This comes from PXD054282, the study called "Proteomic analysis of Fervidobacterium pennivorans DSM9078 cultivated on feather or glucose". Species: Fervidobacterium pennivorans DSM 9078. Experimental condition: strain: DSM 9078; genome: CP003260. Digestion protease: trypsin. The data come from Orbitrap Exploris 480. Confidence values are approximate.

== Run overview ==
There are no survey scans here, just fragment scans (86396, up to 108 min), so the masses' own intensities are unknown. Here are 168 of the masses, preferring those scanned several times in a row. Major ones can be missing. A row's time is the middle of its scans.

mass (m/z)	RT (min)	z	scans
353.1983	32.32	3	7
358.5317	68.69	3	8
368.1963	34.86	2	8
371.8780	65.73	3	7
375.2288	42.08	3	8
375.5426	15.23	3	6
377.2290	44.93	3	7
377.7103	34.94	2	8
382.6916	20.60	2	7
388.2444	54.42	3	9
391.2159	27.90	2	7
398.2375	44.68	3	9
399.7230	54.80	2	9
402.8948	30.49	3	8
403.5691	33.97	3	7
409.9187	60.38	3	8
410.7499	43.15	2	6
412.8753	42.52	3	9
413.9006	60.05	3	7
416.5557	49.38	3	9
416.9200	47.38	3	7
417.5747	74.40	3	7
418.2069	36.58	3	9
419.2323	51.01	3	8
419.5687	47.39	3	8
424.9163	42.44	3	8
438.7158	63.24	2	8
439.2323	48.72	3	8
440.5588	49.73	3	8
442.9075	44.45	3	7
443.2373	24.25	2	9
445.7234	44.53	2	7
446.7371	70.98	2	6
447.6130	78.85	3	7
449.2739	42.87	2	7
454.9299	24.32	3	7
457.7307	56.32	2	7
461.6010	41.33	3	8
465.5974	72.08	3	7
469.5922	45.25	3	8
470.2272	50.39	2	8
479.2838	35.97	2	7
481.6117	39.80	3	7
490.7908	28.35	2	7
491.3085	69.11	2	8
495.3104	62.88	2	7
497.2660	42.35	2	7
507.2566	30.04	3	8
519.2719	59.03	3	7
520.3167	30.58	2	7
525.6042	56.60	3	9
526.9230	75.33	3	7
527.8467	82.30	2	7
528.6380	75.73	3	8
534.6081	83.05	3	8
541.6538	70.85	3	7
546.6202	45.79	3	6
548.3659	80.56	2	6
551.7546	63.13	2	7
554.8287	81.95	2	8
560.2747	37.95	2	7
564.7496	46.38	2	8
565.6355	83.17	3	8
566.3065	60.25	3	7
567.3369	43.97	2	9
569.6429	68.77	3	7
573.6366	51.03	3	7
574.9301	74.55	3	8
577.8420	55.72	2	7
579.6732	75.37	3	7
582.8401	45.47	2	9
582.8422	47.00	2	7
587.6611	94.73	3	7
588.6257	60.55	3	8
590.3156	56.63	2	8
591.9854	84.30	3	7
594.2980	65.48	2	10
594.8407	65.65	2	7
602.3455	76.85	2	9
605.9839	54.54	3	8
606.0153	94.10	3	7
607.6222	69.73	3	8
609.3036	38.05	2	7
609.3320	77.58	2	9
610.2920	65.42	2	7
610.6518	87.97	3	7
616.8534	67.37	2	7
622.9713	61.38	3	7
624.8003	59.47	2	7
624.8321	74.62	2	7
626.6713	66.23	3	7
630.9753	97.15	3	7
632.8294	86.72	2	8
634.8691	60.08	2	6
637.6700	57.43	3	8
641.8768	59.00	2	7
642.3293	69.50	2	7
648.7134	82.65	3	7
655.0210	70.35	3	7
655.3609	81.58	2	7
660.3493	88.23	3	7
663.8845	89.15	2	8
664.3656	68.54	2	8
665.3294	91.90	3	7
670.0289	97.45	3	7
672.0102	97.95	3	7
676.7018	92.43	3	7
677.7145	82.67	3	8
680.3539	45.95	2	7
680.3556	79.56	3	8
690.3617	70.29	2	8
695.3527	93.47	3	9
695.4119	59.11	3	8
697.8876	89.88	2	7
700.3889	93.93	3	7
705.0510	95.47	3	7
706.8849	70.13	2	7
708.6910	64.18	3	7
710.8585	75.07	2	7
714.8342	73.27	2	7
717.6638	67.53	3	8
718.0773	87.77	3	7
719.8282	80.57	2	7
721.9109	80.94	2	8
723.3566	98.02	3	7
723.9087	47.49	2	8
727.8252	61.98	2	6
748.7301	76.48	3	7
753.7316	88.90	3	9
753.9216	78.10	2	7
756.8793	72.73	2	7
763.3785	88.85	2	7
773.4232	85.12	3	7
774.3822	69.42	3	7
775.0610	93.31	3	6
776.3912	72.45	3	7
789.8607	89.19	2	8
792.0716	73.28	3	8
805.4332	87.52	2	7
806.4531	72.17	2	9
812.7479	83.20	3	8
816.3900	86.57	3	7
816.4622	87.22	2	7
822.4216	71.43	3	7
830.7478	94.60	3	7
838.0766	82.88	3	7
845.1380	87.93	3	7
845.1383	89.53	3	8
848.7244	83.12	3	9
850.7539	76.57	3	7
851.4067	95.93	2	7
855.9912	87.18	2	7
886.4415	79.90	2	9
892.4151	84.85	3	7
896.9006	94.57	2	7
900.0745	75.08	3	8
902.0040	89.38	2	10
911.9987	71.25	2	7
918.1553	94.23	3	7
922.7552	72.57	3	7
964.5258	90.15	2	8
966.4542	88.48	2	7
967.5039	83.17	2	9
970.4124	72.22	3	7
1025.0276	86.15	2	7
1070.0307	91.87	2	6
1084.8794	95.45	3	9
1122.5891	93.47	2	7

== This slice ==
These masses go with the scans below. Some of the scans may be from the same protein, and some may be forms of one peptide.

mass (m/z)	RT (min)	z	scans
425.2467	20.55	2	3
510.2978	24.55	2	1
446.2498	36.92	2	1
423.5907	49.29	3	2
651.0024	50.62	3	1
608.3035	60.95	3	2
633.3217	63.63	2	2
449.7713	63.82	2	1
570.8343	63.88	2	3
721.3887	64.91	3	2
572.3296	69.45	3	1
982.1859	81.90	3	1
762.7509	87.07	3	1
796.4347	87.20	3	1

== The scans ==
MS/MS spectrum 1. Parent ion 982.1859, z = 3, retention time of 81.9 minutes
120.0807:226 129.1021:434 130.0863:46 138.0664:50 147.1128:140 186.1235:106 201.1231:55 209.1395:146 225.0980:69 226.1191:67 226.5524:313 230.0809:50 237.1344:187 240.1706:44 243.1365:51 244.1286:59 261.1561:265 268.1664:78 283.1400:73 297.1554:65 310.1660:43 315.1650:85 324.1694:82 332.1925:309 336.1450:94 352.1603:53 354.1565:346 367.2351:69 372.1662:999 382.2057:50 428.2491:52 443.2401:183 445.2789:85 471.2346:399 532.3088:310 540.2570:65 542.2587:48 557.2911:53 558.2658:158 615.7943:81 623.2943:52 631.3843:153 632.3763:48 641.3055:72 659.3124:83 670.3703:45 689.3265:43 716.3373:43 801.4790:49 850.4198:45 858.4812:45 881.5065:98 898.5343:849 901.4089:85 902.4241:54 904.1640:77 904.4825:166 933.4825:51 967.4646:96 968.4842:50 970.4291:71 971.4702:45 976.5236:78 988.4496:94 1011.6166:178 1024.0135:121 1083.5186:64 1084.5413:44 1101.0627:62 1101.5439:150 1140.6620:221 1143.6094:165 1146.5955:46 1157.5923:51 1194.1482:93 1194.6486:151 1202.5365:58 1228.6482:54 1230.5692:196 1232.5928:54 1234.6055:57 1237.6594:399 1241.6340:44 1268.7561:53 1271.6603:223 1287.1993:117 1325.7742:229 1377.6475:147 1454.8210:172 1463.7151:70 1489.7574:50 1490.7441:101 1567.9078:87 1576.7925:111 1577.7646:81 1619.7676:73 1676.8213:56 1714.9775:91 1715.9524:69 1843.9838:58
Identified fragments: y(1) +K at 147.1128, y(2) +N at 261.1561, y(3) +A at 332.1925, y(4) +I at 445.2789, y(5) +S at 532.3088, y(6) +V at 631.3843, y(8) +GI at 801.4790, y(9) +P at 898.5343, y(10) +L at 1011.6166, y(11) +E at 1140.6620, y(12) +K at 1268.7561, y(13) +G at 1325.7742, y(14) +E at 1454.8210, y(15) +L at 1567.9078, y(16) +F at 1714.9775, y(17) +E at 1843.9838, y(23) 2+ at 1143.6094, y(24) 2+ +T at 1194.1482, y(25) 2+ +S at 1237.6594, y(26) 2+ +V at 1287.1993, b(3) +FSH at 372.1662, b(4) +V at 471.2346, b(5) +S at 558.2658, b(6) +T at 659.3124, b(7) +G at 716.3373, b(10) +GGA at 901.4089, b(11) +S at 988.4496, b(12) +L at 1101.5439, b(13) +E at 1230.5692, b(13) 2+ at 615.7943, b(14) +F at 1377.6475, b(14) 2+ at 689.3265, b(15) +L at 1490.7441, b(16) +E at 1619.7676, b(17) +G at 1676.8213, b(19) 2+ +KE at 967.4646, b(20) 2+ +L at 1024.0135, b(22) 2+ +PG at 1101.0627, b(23) 2+ +I at 1157.5923, y(1)-H2O at 129.1021, y(1)-NH3 at 130.0863, y(2)-NH3 at 244.1286, y(3)-NH3 at 315.1650, y(4)-NH3 at 428.2491, y(9)-NH3 at 881.5065, y(25)-H2O 2+ at 1228.6482, b(3)-H2O at 354.1565, b(5)-H2O at 540.2570, b(6)-H2O at 641.3055, b(11)-H2O at 970.4291, b(12)-H2O at 1083.5186, b(12)-H2O 2+ at 542.2587, b(25)-H2O 2+ at 1241.6340, a(4) at 443.2401, p-NH3 3+ at 976.5236, int GK at 186.1235, int SL at 201.1231, int HV-CO at 209.1395, int SH at 225.0980, int HV at 237.1344, int LPG at 268.1664, int SHV at 324.1694, int PGIV at 367.2351, immonium F at 120.0807, y(24) 2+ M+1 at 1194.6486
Candidate: FSHVSTGGGASLEFLEGKELPGIVSIANK - 0.99

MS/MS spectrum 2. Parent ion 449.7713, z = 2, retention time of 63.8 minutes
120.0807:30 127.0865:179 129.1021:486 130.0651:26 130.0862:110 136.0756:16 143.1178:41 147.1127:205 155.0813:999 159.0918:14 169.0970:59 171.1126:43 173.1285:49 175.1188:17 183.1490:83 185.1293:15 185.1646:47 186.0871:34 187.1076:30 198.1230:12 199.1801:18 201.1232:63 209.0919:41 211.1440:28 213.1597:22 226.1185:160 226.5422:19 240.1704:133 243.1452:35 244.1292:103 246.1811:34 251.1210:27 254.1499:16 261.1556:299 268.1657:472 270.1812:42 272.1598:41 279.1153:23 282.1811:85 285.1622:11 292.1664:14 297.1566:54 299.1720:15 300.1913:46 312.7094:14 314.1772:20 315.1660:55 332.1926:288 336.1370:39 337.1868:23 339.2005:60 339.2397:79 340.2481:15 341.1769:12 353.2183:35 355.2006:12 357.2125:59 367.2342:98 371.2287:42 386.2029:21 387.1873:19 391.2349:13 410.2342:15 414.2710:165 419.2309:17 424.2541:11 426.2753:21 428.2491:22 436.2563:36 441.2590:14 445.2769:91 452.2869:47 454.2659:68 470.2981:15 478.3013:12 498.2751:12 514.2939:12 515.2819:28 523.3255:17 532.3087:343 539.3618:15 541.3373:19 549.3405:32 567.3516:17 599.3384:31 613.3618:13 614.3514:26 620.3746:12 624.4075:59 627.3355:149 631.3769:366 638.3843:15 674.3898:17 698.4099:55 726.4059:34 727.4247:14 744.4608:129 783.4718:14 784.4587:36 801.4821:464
Against scan 1, this peptide measures about 2046.01 Da lighter. Recurring here: that scan's y(1), y(2), y(3), y(4), y(5), y(6) and y(8).
Identified fragments: y(1) +K at 147.1127, y(2) +N at 261.1556, y(3) +A at 332.1926, y(4) +I at 445.2769, y(5) +S at 532.3087, y(6) +V at 631.3769, y(7) +I at 744.4608, y(8) +G at 801.4821, b(2) +PG at 155.0813, b(3) +I at 268.1657, b(4) +V at 367.2342, b(5) +S at 454.2659, b(6) +I at 567.3516, b(7) +A at 638.3843, y(1)-H2O at 129.1021, y(1)-NH3 at 130.0862, y(2)-H2O at 243.1452, y(2)-NH3 at 244.1292, y(3)-NH3 at 315.1660, y(4)-NH3 at 428.2491, y(5)-H2O at 514.2939, y(5)-NH3 at 515.2819, y(6)-H2O at 613.3618, y(6)-NH3 at 614.3514, y(8)-H2O at 783.4718, y(8)-NH3 at 784.4587, b(5)-H2O at 436.2563, b(6)-H2O at 549.3405, b(7)-H2O at 620.3746, a(2) at 127.0865, a(3) at 240.1704, a(4) at 339.2397, p-NH3 2+ at 441.2590, int GI-CO at 143.1178, int VS-H2O at 169.0970, int GI at 171.1126, int SI-CO at 173.1285, int IA at 185.1293, int IV-CO at 185.1646, int AN at 186.0871, int VS at 187.1076, int SI at 201.1232, int IV at 213.1597, int SIA-H2O at 254.1499, int GIV at 270.1812, int SIA at 272.1598, int IVS-H2O at 282.1811, int IAN at 299.1720, int IVS at 300.1913, int GIVS at 357.2125, int VSIA at 371.2287, int SIAN at 386.2029
Candidate: PGIVSIANK - 0.99

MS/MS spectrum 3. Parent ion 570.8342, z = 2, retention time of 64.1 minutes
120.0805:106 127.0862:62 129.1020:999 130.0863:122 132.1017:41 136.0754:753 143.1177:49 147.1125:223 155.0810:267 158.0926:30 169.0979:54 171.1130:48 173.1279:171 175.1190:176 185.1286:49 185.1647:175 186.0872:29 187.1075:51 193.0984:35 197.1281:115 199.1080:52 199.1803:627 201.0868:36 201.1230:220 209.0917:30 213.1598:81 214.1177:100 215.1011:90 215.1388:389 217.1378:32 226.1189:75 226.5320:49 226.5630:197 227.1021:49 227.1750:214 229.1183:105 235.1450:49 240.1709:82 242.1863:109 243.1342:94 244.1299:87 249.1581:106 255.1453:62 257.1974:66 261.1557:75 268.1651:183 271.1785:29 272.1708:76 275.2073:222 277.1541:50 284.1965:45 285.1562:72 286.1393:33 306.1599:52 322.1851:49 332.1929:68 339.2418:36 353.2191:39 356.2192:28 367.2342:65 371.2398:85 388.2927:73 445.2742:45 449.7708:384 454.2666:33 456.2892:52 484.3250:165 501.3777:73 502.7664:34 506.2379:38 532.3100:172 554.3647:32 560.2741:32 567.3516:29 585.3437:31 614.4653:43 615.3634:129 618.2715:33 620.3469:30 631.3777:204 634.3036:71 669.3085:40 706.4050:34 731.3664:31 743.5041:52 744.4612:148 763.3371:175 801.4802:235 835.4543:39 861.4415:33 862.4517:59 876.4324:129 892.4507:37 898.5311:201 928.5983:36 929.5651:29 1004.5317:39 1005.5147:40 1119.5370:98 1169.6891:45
Compared with scan 2, the neutral mass is about 242.13 Da heavier. Shared peaks include scan 2's y(1), y(2), y(3), y(4), y(5), y(6), y(7) and y(8).
Identified fragments: y(1) +K at 147.1125, y(2) +N at 261.1557, y(3) +A at 332.1929, y(4) +I at 445.2742, y(5) +S at 532.3100, y(6) +V at 631.3777, y(7) +I at 744.4612, y(8) +G at 801.4802, y(9) +P at 898.5311, y(9) 2+ at 449.7708, b(2) +EL at 243.1342, y(1)-H2O at 129.1020, y(1)-NH3 at 130.0863, y(2)-NH3 at 244.1299, a(2) at 215.1388, int LPG at 268.1651, int PGIV at 367.2342, int PGIVS at 454.2666, int PGIVSI at 567.3516
Candidate: ELPGIVSIANK - 0.99
Probable co-eluting peptide: SIIKTDSEGYMLVPR, charge 3, m/z 570.30; its peaks: y(1) at 175.1190, b(2) at 201.1230, y(2) at 272.1708, y(3) at 371.2398, y(4) at 484.3250, y(5) at 615.3634, y(7) at 835.4543

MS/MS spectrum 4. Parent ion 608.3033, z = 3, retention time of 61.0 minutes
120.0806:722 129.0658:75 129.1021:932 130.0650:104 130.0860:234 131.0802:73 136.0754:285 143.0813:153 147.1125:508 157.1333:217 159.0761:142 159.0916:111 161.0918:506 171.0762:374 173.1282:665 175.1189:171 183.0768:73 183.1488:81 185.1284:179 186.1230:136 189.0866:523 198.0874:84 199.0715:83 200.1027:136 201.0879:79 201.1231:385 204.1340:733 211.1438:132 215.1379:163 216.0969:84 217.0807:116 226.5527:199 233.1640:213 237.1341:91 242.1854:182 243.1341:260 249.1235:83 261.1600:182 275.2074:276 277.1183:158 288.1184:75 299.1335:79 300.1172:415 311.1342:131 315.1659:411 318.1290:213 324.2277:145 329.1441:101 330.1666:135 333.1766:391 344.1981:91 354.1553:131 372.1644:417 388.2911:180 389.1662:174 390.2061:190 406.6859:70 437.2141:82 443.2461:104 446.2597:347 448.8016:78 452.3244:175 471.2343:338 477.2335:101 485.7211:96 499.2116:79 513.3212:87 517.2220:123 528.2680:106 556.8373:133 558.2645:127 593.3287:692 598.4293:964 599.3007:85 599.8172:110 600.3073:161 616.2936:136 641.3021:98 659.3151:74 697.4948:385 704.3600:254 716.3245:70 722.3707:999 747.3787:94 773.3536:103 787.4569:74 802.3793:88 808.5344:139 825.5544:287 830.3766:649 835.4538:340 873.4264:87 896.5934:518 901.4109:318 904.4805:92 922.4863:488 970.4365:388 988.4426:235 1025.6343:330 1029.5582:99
Against scan 1, the neutral mass is about 1121.65 Da lighter. Recurring here: that scan's b(3), b(4), b(5), b(6), b(10), b(11) and y(1). Shifted by that mass: scan 1's y(14) to 333.1766 (y(3) here), y(15) to 446.2597 (y(4) here), y(16) to 593.3287 (y(5) here).
Identified fragments: y(1) +K at 147.1125, y(2) +G at 204.1340, y(3) +E at 333.1766, y(4) +L at 446.2597, y(5) +F at 593.3287, y(6) +E at 722.3707, y(7) +L at 835.4538, y(8) +S at 922.4863, b(3) +FSH at 372.1644, b(4) +V at 471.2343, b(5) +S at 558.2645, b(6) +T at 659.3151, b(8) +GG at 773.3536, b(9) +G at 830.3766, b(10) +A at 901.4109, b(11) +S at 988.4426, y(1)-H2O at 129.1021, y(1)-NH3 at 130.0860, y(2)-H2O at 186.1230, y(3)-H2O at 315.1659, y(6)-H2O at 704.3600, y(8)-H2O at 904.4805, b(3)-H2O at 354.1553, b(6)-H2O at 641.3021, b(9)-H2O 2+ at 406.6859, b(11)-H2O at 970.4365, b(11)-H2O 2+ at 485.7211, a(9) at 802.3793, int GA at 129.0658, int TG-CO at 131.0802, int TG at 159.0761, int ST-CO at 161.0918, int ST-H2O at 171.0762, int SL-CO at 173.1282, int ST at 189.0866, int TGG-H2O at 198.0874, int SL at 201.1231, int LE-CO at 215.1379, int TGG at 216.0969, int FL-CO at 233.1640, int HV at 237.1341, int LE at 243.1341, int EF-CO at 249.1235, int FL at 261.1600, int EF at 277.1183, int SLE at 330.1666, int SLEF at 477.2335, immonium F at 120.0806
Candidate: FSHVSTGGGASLEFLEGK - 0.99

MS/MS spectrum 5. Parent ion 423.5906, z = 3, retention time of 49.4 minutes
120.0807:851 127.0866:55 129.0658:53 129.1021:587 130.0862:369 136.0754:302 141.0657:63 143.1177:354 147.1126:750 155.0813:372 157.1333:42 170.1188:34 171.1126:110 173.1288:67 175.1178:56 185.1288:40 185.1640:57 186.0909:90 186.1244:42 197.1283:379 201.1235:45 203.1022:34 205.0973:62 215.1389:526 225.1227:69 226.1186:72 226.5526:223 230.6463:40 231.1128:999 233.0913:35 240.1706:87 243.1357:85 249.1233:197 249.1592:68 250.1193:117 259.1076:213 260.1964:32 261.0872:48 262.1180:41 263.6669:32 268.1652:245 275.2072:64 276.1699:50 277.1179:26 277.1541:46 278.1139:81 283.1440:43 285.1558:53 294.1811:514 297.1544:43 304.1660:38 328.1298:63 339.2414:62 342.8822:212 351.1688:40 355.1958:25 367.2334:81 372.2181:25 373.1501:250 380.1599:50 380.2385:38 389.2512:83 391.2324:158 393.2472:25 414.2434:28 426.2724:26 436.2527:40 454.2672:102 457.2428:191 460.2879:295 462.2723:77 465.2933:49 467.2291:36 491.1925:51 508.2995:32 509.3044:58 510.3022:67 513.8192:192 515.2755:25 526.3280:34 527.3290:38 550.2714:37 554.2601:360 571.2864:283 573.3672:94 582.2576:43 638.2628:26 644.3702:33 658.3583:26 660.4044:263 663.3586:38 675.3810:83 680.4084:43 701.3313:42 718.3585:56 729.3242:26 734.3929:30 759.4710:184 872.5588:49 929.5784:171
Relative to scan 3, the neutral mass is about 128.10 Da heavier. Recurring here: that scan's b(2) and y(1). Moved by the same mass: scan 3's y(2) to 389.2512 (y(3) here), y(3) to 460.2879 (y(4) here), y(4) to 573.3672 (y(5) here), y(5) to 660.4044 (y(6) here), y(6) to 759.4710 (y(7) here).
Identified fragments: y(1) +K at 147.1126, y(2) +K at 275.2072, y(3) +N at 389.2512, y(4) +A at 460.2879, y(4) 2+ at 230.6463, y(5) +I at 573.3672, y(6) +S at 660.4044, y(7) +V at 759.4710, y(7) 2+ at 380.2385, y(8) +I at 872.5588, y(9) +G at 929.5784, y(9) 2+ at 465.2933, y(10) 2+ +P at 513.8192, y(10) 3+ at 342.8822, b(2) +EL at 243.1357, y(1)-H2O at 129.1021, y(1)-NH3 at 130.0862, y(3)-NH3 at 372.2181, b(2)-H2O at 225.1227, a(2) at 215.1389, int LPG at 268.1652, int PGIV at 367.2334, int PGIVS at 454.2672
Candidate: ELPGIVSIANKK - 0.99

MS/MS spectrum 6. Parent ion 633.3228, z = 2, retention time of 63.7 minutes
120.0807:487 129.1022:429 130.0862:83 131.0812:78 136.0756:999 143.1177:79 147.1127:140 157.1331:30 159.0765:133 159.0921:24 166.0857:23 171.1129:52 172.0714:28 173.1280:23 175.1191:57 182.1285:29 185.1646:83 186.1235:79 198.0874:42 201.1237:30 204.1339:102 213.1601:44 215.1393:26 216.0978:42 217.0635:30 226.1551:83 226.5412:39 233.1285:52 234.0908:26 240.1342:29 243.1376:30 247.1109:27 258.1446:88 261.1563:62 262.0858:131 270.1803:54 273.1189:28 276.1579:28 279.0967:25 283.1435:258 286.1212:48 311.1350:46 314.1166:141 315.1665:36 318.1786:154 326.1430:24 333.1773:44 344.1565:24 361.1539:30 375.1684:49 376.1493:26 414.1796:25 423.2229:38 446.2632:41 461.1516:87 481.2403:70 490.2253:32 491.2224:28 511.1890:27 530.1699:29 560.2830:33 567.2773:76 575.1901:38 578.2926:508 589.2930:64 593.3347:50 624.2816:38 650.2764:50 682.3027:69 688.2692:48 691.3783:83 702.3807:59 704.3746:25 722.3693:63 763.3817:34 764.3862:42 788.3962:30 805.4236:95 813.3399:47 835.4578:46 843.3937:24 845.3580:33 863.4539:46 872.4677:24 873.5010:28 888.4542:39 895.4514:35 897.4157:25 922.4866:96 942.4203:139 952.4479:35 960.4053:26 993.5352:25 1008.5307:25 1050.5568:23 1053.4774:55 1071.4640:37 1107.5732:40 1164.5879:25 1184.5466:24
Compared with scan 4, this peptide measures about 557.26 Da lighter. Shared peaks include scan 4's y(1), y(2), y(3), y(4), y(5), y(6), y(7) and y(8). Shifted by that mass: that scan's b(8) to 216.0978 (b(3) here), b(9) to 273.1189 (b(4) here), b(10) to 344.1565 (b(5) here).
Identified fragments: y(1) +K at 147.1127, y(2) +G at 204.1339, y(3) +E at 333.1773, y(4) +L at 446.2632, y(5) +F at 593.3347, y(6) +E at 722.3693, y(7) +L at 835.4578, y(8) +S at 922.4866, y(9) +A at 993.5352, y(10) +G at 1050.5568, y(11) +G at 1107.5732, y(12) +G at 1164.5879, b(2) +TG at 159.0765, b(3) +G at 216.0978, b(4) +G at 273.1189, b(5) +A at 344.1565, y(1)-H2O at 129.1022, y(1)-NH3 at 130.0862, y(2)-H2O at 186.1235, y(3)-H2O at 315.1665, b(3)-H2O at 198.0874, b(5)-H2O at 326.1430, a(2) at 131.0812, int GGG at 172.0714, immonium F at 120.0807
Candidate: TGGGASLEFLEGK - 0.99

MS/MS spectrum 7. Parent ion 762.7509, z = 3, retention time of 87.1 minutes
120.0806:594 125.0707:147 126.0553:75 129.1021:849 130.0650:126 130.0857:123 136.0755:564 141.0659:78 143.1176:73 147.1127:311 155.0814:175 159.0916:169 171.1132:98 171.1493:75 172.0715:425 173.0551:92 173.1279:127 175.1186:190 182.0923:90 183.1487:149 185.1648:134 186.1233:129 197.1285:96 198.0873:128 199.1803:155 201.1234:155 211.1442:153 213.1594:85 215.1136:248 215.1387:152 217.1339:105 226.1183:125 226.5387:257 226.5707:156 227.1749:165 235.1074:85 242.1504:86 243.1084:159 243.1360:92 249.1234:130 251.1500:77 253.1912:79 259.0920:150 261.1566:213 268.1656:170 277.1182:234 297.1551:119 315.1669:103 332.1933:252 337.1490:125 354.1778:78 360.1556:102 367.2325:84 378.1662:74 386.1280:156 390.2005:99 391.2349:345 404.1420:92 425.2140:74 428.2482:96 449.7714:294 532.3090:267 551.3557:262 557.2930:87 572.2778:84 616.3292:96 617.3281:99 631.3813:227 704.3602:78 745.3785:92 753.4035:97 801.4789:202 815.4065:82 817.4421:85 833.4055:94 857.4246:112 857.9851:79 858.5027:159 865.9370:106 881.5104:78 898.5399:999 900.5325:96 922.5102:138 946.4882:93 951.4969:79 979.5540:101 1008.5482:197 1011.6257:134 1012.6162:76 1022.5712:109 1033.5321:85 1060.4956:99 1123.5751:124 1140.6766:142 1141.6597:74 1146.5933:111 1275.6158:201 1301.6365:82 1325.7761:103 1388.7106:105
Compared with scan 1, the neutral mass is about 658.30 Da lighter. Shared peaks include scan 1's y(3), y(5), y(6), y(8), y(9), y(10), y(11) and y(13). Shifted by that mass: scan 1's b(10) to 243.1084 (b(4) here), b(13) to 572.2778 (b(7) here).
Identified fragments: y(1) +K at 147.1127, y(2) +N at 261.1566, y(3) +A at 332.1933, y(5) +SI at 532.3090, y(6) +V at 631.3813, y(8) +GI at 801.4789, y(9) +P at 898.5399, y(9) 2+ at 449.7714, y(10) +L at 1011.6257, y(11) +E at 1140.6766, y(13) +GK at 1325.7761, y(16) 2+ +FLE at 857.9851, y(17) 2+ +E at 922.5102, y(19) 2+ +SL at 1022.5712, b(3) +GGG at 172.0715, b(4) +A at 243.1084, b(7) +SLE at 572.2778, b(12) at 1146.5933, b(13) +E at 1275.6158, b(14) +L at 1388.7106, y(1)-H2O at 129.1021, y(1)-NH3 at 130.0857, y(3)-NH3 at 315.1669, y(4)-NH3 at 428.2482, y(9)-NH3 at 881.5104, b(6)-H2O at 425.2140, a(4) at 215.1136, int LPG at 268.1656, int PGIV at 367.2325, int LEF at 390.2005, immonium F at 120.0806
Candidate: GGGASLEFLEGKELPGIVSIANK - 0.99

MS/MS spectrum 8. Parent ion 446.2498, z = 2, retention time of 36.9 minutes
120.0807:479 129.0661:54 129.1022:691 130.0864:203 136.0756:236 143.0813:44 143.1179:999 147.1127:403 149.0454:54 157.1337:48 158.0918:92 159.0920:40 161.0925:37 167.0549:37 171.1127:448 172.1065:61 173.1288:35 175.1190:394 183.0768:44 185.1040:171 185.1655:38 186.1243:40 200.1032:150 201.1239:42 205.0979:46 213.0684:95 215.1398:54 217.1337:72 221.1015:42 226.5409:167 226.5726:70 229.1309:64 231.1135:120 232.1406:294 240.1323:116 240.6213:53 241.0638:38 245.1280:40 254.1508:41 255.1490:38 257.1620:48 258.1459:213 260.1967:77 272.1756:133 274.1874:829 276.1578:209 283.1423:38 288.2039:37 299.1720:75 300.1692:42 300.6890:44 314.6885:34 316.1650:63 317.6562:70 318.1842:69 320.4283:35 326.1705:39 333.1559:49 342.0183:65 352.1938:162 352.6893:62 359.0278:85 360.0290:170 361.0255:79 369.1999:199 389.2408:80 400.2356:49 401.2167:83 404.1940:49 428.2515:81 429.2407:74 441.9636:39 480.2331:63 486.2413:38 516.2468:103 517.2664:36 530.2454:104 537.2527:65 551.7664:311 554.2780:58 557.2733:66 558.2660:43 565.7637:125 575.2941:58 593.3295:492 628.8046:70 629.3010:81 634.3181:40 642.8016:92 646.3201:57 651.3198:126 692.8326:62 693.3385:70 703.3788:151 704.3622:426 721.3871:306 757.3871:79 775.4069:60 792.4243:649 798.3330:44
Identified fragments: y(1) +K at 147.1127, y(2) +E at 276.1578, y(3) +L at 389.2408, y(5) +FG at 593.3295, y(6) +Q at 721.3871, y(7) +A at 792.4243, b(2) +VA at 171.1127, b(3) +Q at 299.1720, y(1)-H2O at 129.1022, y(1)-NH3 at 130.0864, y(2)-H2O at 258.1459, y(4)-H2O at 428.2515, y(6)-H2O at 703.3788, y(6)-NH3 at 704.3622, y(6)-H2O 2+ at 352.1938, a(2) at 143.1179, int AQ-CO at 172.1065, int AQ at 200.1032, int FG at 205.0979, int QFG at 333.1559, int AQFG at 404.1940, immonium F at 120.0807
Candidate: VAQFGLEK - 0.99

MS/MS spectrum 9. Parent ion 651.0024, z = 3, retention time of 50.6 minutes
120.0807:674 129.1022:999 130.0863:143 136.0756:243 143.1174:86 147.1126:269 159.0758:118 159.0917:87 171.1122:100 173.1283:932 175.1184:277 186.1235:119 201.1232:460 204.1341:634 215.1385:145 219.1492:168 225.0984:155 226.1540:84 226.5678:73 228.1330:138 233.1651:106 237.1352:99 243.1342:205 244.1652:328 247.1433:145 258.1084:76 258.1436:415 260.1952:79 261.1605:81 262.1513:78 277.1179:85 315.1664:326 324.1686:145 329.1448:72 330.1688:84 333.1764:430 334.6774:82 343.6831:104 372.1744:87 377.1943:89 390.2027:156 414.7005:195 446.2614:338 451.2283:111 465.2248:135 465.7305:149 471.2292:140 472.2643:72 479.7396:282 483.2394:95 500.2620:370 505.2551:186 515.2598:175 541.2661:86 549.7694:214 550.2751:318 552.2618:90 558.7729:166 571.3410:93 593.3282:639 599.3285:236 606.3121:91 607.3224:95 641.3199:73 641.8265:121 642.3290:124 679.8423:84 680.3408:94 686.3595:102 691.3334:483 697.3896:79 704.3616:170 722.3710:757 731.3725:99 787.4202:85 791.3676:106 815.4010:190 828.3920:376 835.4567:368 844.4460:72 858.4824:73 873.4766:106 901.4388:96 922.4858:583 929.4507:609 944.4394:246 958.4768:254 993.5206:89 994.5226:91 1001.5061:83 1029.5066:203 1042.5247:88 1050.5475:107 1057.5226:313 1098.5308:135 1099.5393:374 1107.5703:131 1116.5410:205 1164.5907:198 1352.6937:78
Relative to scan 4, this peptide measures about 128.10 Da heavier. The peaks in common include scan 4's y(1), y(2), y(3), y(4), y(5), y(6), y(7) and y(8). Moved by the same mass: scan 4's b(3) to 500.2620 (b(4) here), b(4) to 599.3285 (b(5) here), b(5) to 686.3595 (b(6) here), b(6) to 787.4202 (b(7) here), b(8) to 901.4388 (b(9) here).
Identified fragments: y(1) +K at 147.1126, y(2) +G at 204.1341, y(3) +E at 333.1764, y(4) +L at 446.2614, y(5) +F at 593.3282, y(6) +E at 722.3710, y(7) +L at 835.4567, y(8) +S at 922.4858, y(9) +A at 993.5206, y(10) +G at 1050.5475, y(11) +G at 1107.5703, y(12) +G at 1164.5907, b(4) at 500.2620, b(5) +V at 599.3285, b(6) +S at 686.3595, b(6) 2+ at 343.6831, b(7) +T at 787.4202, b(9) +GG at 901.4388, b(9) 2+ at 451.2283, b(10) +G at 958.4768, b(10) 2+ at 479.7396, b(11) +A at 1029.5066, b(11) 2+ at 515.2598, b(12) +S at 1116.5410, b(12) 2+ at 558.7729, b(14) 2+ +LE at 679.8423, y(1)-H2O at 129.1022, y(1)-NH3 at 130.0863, y(2)-H2O at 186.1235, y(3)-H2O at 315.1664, y(6)-H2O at 704.3616, b(4)-NH3 at 483.2394, b(6)-H2O 2+ at 334.6774, b(10)-NH3 2+ at 471.2292, b(12)-H2O at 1098.5308, b(12)-H2O 2+ at 549.7694, b(13)-H2O 2+ at 606.3121, a(4) at 472.2643, int TG at 159.0758, int SL-CO at 173.1283, int SL at 201.1232, int LE-CO at 215.1385, int SH at 225.0984, int FL-CO at 233.1651, int HV at 237.1352, int LE at 243.1342, int FL at 261.1605, int EF at 277.1179, int SHV at 324.1686, int LEF at 390.2027, immonium F at 120.0807, b(14) 2+ M+1 at 680.3408, y(9) M+1 at 994.5226
Candidate: KFSHVSTGGGASLEFLEGK - 0.99

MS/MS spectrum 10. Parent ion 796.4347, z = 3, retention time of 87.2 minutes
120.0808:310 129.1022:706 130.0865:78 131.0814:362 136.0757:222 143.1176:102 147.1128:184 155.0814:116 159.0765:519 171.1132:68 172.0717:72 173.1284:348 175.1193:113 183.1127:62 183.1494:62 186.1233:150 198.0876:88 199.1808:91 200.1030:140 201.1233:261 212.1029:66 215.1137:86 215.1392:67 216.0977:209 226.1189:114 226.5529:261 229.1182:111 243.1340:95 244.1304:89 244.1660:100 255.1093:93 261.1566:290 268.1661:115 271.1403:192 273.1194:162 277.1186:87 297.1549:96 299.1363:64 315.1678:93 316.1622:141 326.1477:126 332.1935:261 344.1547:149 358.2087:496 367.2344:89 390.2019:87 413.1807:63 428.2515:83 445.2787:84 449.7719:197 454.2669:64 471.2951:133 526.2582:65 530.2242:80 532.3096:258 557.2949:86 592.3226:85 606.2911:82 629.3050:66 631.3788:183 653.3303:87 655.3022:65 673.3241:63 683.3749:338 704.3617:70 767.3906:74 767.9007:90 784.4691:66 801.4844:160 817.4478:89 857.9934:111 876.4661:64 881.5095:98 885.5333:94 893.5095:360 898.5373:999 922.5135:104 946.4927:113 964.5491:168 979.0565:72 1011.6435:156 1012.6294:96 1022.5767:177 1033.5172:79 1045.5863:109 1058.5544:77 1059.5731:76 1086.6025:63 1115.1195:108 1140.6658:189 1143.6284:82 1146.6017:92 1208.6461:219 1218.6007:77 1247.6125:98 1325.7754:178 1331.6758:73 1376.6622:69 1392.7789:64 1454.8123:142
Relative to scan 7, this peptide measures about 101.05 Da heavier. The peaks in common include that scan's y(8), y(9), y(9) 2+, y(11), y(13), y(16) 2+, y(17) 2+ and y(19) 2+. Shifted by that mass: that scan's b(3) to 273.1194 (b(4) here), b(4) to 344.1547 (b(5) here), b(7) to 673.3241 (b(8) here), b(13) to 1376.6622 (b(14) here).
Identified fragments: y(1) +K at 147.1128, y(2) +N at 261.1566, y(2) 2+ at 131.0814, y(3) +A at 332.1935, y(4) +I at 445.2787, y(5) +S at 532.3096, y(6) +V at 631.3788, y(8) +GI at 801.4844, y(9) +P at 898.5373, y(9) 2+ at 449.7719, y(11) +EL at 1140.6658, y(13) +GK at 1325.7754, y(14) +E at 1454.8123, y(16) 2+ +FL at 857.9934, y(17) 2+ +E at 922.5135, y(18) 2+ +L at 979.0565, y(19) 2+ +S at 1022.5767, y(21) 2+ +GA at 1086.6025, y(22) 2+ +G at 1115.1195, y(23) 2+ +G at 1143.6284, b(2) +TG at 159.0765, b(3) +G at 216.0977, b(4) +G at 273.1194, b(5) +A at 344.1547, b(8) +SLE at 673.3241, b(13) at 1247.6125, b(14) +E at 1376.6622, y(1)-H2O at 129.1022, y(1)-NH3 at 130.0865, y(2)-NH3 at 244.1304, y(3)-NH3 at 315.1678, y(4)-NH3 at 428.2515, y(9)-NH3 at 881.5095, b(3)-H2O at 198.0876, b(4)-H2O at 255.1093, b(5)-H2O at 326.1477, b(6)-H2O at 413.1807, b(7)-H2O at 526.2582, b(8)-H2O at 655.3022, a(5) at 316.1622, int GI-CO at 143.1176, int PG at 155.0814, int GI at 171.1132, int GGG at 172.0717, int SL-CO at 173.1284, int SL-H2O at 183.1127, int GK at 186.1233, int SL at 201.1233, int LE-CO at 215.1392, int LE at 243.1340, int LPG at 268.1661, int EF at 277.1186, int PGIV at 367.2344, int LEF at 390.2019, int PGIVS at 454.2669, immonium F at 120.0808
Candidate: TGGGASLEFLEGKELPGIVSIANK - 0.99

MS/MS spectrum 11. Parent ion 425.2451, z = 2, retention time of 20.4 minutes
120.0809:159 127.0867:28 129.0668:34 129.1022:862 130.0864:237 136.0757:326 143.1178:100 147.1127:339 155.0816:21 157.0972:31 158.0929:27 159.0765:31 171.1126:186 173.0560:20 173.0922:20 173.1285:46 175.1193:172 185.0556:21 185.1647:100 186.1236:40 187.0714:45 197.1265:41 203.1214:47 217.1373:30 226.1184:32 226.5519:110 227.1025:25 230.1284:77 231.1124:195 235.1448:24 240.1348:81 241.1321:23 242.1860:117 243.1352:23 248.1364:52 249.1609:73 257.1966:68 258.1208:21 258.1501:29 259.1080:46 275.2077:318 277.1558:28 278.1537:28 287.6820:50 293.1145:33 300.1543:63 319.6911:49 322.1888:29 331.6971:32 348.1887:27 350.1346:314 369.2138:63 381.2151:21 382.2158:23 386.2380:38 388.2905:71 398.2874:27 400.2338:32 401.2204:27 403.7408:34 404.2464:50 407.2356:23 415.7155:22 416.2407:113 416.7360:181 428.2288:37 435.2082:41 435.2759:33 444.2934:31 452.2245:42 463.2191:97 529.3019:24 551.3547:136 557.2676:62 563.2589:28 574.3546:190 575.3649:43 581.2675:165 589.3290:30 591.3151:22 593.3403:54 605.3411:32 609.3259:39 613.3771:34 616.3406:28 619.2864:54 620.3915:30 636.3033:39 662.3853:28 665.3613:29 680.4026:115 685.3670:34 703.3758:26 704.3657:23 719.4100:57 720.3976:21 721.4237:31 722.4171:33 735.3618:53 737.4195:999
Identified fragments: y(1) +K at 147.1127, y(2) +K at 275.2077, y(3) +E at 404.2464, y(5) +GL at 574.3546, y(5) 2+ at 287.6820, y(6) +F at 721.4237, b(6) at 703.3758, y(1)-H2O at 129.1022, y(1)-NH3 at 130.0864, y(2)-H2O at 257.1966, y(3)-H2O at 386.2380, b(2)-H2O at 258.1208, b(2)-NH3 at 259.1080, b(4)-H2O at 428.2288, b(5)-H2O at 557.2676, b(6)-H2O at 685.3670, a(2) at 248.1364, p-H2O 2+ at 416.2407, p-NH3 2+ at 416.7360, int GLE at 300.1543, immonium F at 120.0809
Candidate: QFGLEKK - 0.98

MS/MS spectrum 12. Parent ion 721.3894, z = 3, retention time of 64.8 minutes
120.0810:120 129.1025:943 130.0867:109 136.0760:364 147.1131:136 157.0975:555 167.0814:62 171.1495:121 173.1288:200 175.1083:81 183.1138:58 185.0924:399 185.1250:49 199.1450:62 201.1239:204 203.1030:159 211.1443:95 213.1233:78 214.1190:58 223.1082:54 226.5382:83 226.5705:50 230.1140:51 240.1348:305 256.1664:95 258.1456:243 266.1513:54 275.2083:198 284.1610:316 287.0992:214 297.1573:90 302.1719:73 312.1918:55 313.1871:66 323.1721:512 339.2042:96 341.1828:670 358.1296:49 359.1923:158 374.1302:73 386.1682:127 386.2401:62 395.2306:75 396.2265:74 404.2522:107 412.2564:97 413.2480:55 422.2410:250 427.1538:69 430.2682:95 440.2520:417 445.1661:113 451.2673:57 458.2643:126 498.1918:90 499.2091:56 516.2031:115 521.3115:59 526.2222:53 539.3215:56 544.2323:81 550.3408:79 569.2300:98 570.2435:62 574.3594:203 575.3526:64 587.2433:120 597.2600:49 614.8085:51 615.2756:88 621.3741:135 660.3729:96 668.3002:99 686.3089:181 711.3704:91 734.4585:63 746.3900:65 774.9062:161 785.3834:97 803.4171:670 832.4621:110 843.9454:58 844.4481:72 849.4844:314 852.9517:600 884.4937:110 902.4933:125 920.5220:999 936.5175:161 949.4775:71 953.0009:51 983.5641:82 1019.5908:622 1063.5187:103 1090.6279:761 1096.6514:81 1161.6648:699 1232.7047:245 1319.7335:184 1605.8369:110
Relative to scan 11, the neutral mass is about 1312.67 Da heavier. The peaks in common include scan 11's y(1), y(2), y(3) and y(5).
Identified fragments: y(1) +K at 147.1131, y(2) +K at 275.2083, y(3) +E at 404.2522, y(5) +GL at 574.3594, y(7) +QF at 849.4844, y(8) +A at 920.5220, y(9) +V at 1019.5908, y(10) +A at 1090.6279, y(11) +A at 1161.6648, y(12) +A at 1232.7047, y(13) +S at 1319.7335, y(13) 2+ at 660.3729, y(15) 2+ +GD at 746.3900, y(16) 2+ +G at 774.9062, y(17) +G at 1605.8369, y(17) 2+ at 803.4171, y(18) 2+ +V at 852.9517, y(19) 2+ +V at 902.4933, y(20) 2+ +T at 953.0009, b(2) +GV at 157.0975, b(3) +T at 258.1456, b(4) +T at 359.1923, b(5) +V at 458.2643, y(1)-NH3 at 130.0867, y(3)-H2O at 386.2401, y(7)-NH3 at 832.4621, y(18)-H2O 2+ at 843.9454, b(3)-H2O at 240.1348, b(4)-H2O at 341.1828, b(5)-H2O at 440.2520, b(6)-H2O at 539.3215, a(2) at 129.1025, a(5) at 430.2682, int VV-CO at 171.1495, int VT-CO at 173.1288, int TT-CO at 175.1083, int VT-H2O at 183.1138, int TT-H2O at 185.0924, int VV at 199.1450, int VT at 201.1239, int TT at 203.1030, int VGG at 214.1190, int SAA at 230.1140, int VVG at 256.1664, int VTT-H2O at 284.1610, int GGGD at 287.0992, int VTT at 302.1719, int VVGG at 313.1871, immonium F at 120.0810, y(18)-H2O 2+ M+1 at 844.4481
Candidate: GVTTVVGGGDSAAAVAQFGLEKK - 0.99

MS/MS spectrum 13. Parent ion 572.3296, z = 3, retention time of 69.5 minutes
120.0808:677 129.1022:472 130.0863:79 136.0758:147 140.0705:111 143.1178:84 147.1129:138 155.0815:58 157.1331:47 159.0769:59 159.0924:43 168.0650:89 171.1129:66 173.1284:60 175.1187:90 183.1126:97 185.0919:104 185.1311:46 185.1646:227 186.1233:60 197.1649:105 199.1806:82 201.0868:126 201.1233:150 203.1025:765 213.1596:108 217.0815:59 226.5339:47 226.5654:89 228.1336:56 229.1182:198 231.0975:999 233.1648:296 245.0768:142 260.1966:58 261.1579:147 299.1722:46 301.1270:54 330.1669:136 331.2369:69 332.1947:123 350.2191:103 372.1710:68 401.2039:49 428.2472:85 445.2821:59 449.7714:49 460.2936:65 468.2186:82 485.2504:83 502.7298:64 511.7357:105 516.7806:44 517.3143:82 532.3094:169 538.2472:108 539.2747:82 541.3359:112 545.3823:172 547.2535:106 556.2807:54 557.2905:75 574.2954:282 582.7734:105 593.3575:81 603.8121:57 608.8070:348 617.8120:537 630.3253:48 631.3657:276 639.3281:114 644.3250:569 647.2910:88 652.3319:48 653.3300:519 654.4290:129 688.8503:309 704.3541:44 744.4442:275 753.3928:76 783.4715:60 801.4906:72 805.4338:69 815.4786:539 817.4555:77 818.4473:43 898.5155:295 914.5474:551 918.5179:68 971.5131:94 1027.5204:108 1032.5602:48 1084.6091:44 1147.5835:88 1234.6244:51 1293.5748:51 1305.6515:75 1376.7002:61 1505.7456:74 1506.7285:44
Against scan 7, this peptide measures about 571.26 Da lighter. Shared peaks include that scan's y(1), y(3), y(5), y(6), y(8) and y(9) 2+. Moved by the same mass: scan 7's b(13) to 704.3541 (b(6) here), b(14) to 817.4555 (b(7) here).
Identified fragments: y(1) +K at 147.1129, y(3) +AN at 332.1947, y(4) +I at 445.2821, y(5) +S at 532.3094, y(6) +V at 631.3657, y(8) +GI at 801.4906, y(9) 2+ +P at 449.7714, b(2) +FL at 261.1579, b(6) at 704.3541, b(7) +L at 817.4555, b(9) +PG at 971.5131, b(10) +I at 1084.6091, y(1)-H2O at 129.1022, y(1)-NH3 at 130.0863, y(4)-NH3 at 428.2472, y(8)-H2O at 783.4715, a(2) at 233.1648, immonium F at 120.0808
Candidate: FLEGKELPGIVSIANK - 0.98

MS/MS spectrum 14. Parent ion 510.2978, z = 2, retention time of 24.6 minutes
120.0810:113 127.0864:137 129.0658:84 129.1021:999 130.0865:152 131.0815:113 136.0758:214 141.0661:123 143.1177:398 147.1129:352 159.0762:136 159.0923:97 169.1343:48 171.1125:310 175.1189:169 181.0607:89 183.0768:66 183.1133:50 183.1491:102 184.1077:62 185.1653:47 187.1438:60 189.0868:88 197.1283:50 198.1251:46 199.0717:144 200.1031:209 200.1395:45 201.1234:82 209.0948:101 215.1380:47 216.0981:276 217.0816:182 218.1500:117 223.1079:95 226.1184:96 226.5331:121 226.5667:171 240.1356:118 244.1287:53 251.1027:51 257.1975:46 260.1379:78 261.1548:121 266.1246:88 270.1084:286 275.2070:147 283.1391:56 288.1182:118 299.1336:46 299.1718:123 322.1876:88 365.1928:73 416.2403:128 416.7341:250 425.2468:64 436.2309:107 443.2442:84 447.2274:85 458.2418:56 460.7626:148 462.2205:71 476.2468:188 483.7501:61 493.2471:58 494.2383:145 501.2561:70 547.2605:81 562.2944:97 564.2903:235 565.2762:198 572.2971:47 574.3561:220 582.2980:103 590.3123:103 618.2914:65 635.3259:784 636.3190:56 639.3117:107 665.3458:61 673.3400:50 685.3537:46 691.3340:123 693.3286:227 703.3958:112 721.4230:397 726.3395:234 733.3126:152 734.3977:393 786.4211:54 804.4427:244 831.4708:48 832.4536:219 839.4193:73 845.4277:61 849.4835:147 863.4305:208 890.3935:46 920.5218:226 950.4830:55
Compared with scan 8, the neutral mass is about 128.10 Da heavier. The peaks in common include that scan's b(2), b(3) and y(1). Moved by the same mass: that scan's y(5) to 721.4230 (y(6) here), y(6) to 849.4835 (y(7) here), y(7) to 920.5218 (y(8) here).
Identified fragments: y(1) +K at 147.1129, y(2) +K at 275.2070, y(5) +GLE at 574.3561, y(6) +F at 721.4230, y(7) +Q at 849.4835, y(7) 2+ at 425.2468, y(8) +A at 920.5218, y(8) 2+ at 460.7626, b(2) +VA at 171.1125, b(3) +Q at 299.1718, y(1)-H2O at 129.1021, y(1)-NH3 at 130.0865, y(2)-H2O at 257.1975, y(7)-H2O at 831.4708, y(7)-NH3 at 832.4536, y(7)-H2O 2+ at 416.2403, y(7)-NH3 2+ at 416.7341, a(2) at 143.1177, int FGLE at 447.2274, immonium F at 120.0810
Candidate: VAQFGLEKK - 0.99

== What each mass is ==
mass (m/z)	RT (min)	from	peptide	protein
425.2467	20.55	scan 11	QFGLEKK	pgk
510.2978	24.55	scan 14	VAQFGLEKK	pgk
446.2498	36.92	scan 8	VAQFGLEK	pgk
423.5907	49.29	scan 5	ELPGIVSIANKK	pgk
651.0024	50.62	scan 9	KFSHVSTGGGASLEFLEGK	pgk
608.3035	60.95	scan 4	FSHVSTGGGASLEFLEGK	pgk
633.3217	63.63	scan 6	TGGGASLEFLEGK	pgk
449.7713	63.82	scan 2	PGIVSIANK	pgk
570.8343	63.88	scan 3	ELPGIVSIANK	pgk
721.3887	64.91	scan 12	GVTTVVGGGDSAAAVAQFGLEKK	pgk
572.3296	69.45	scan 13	FLEGKELPGIVSIANK	pgk
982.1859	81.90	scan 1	FSHVSTGGGASLEFLEGKELPGIVSIANK	pgk
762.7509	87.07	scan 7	GGGASLEFLEGKELPGIVSIANK	pgk
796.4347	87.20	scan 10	TGGGASLEFLEGKELPGIVSIANK	pgk

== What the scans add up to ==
- Scans 1, 2, 3, 4, 5, 6, 7, 8, 9, 10, 11, 12, 13 and 14: 14 peptides of Phosphoglycerate kinase (pgk, H9UA74). These scans cover residues 346-398 of its 399 residues.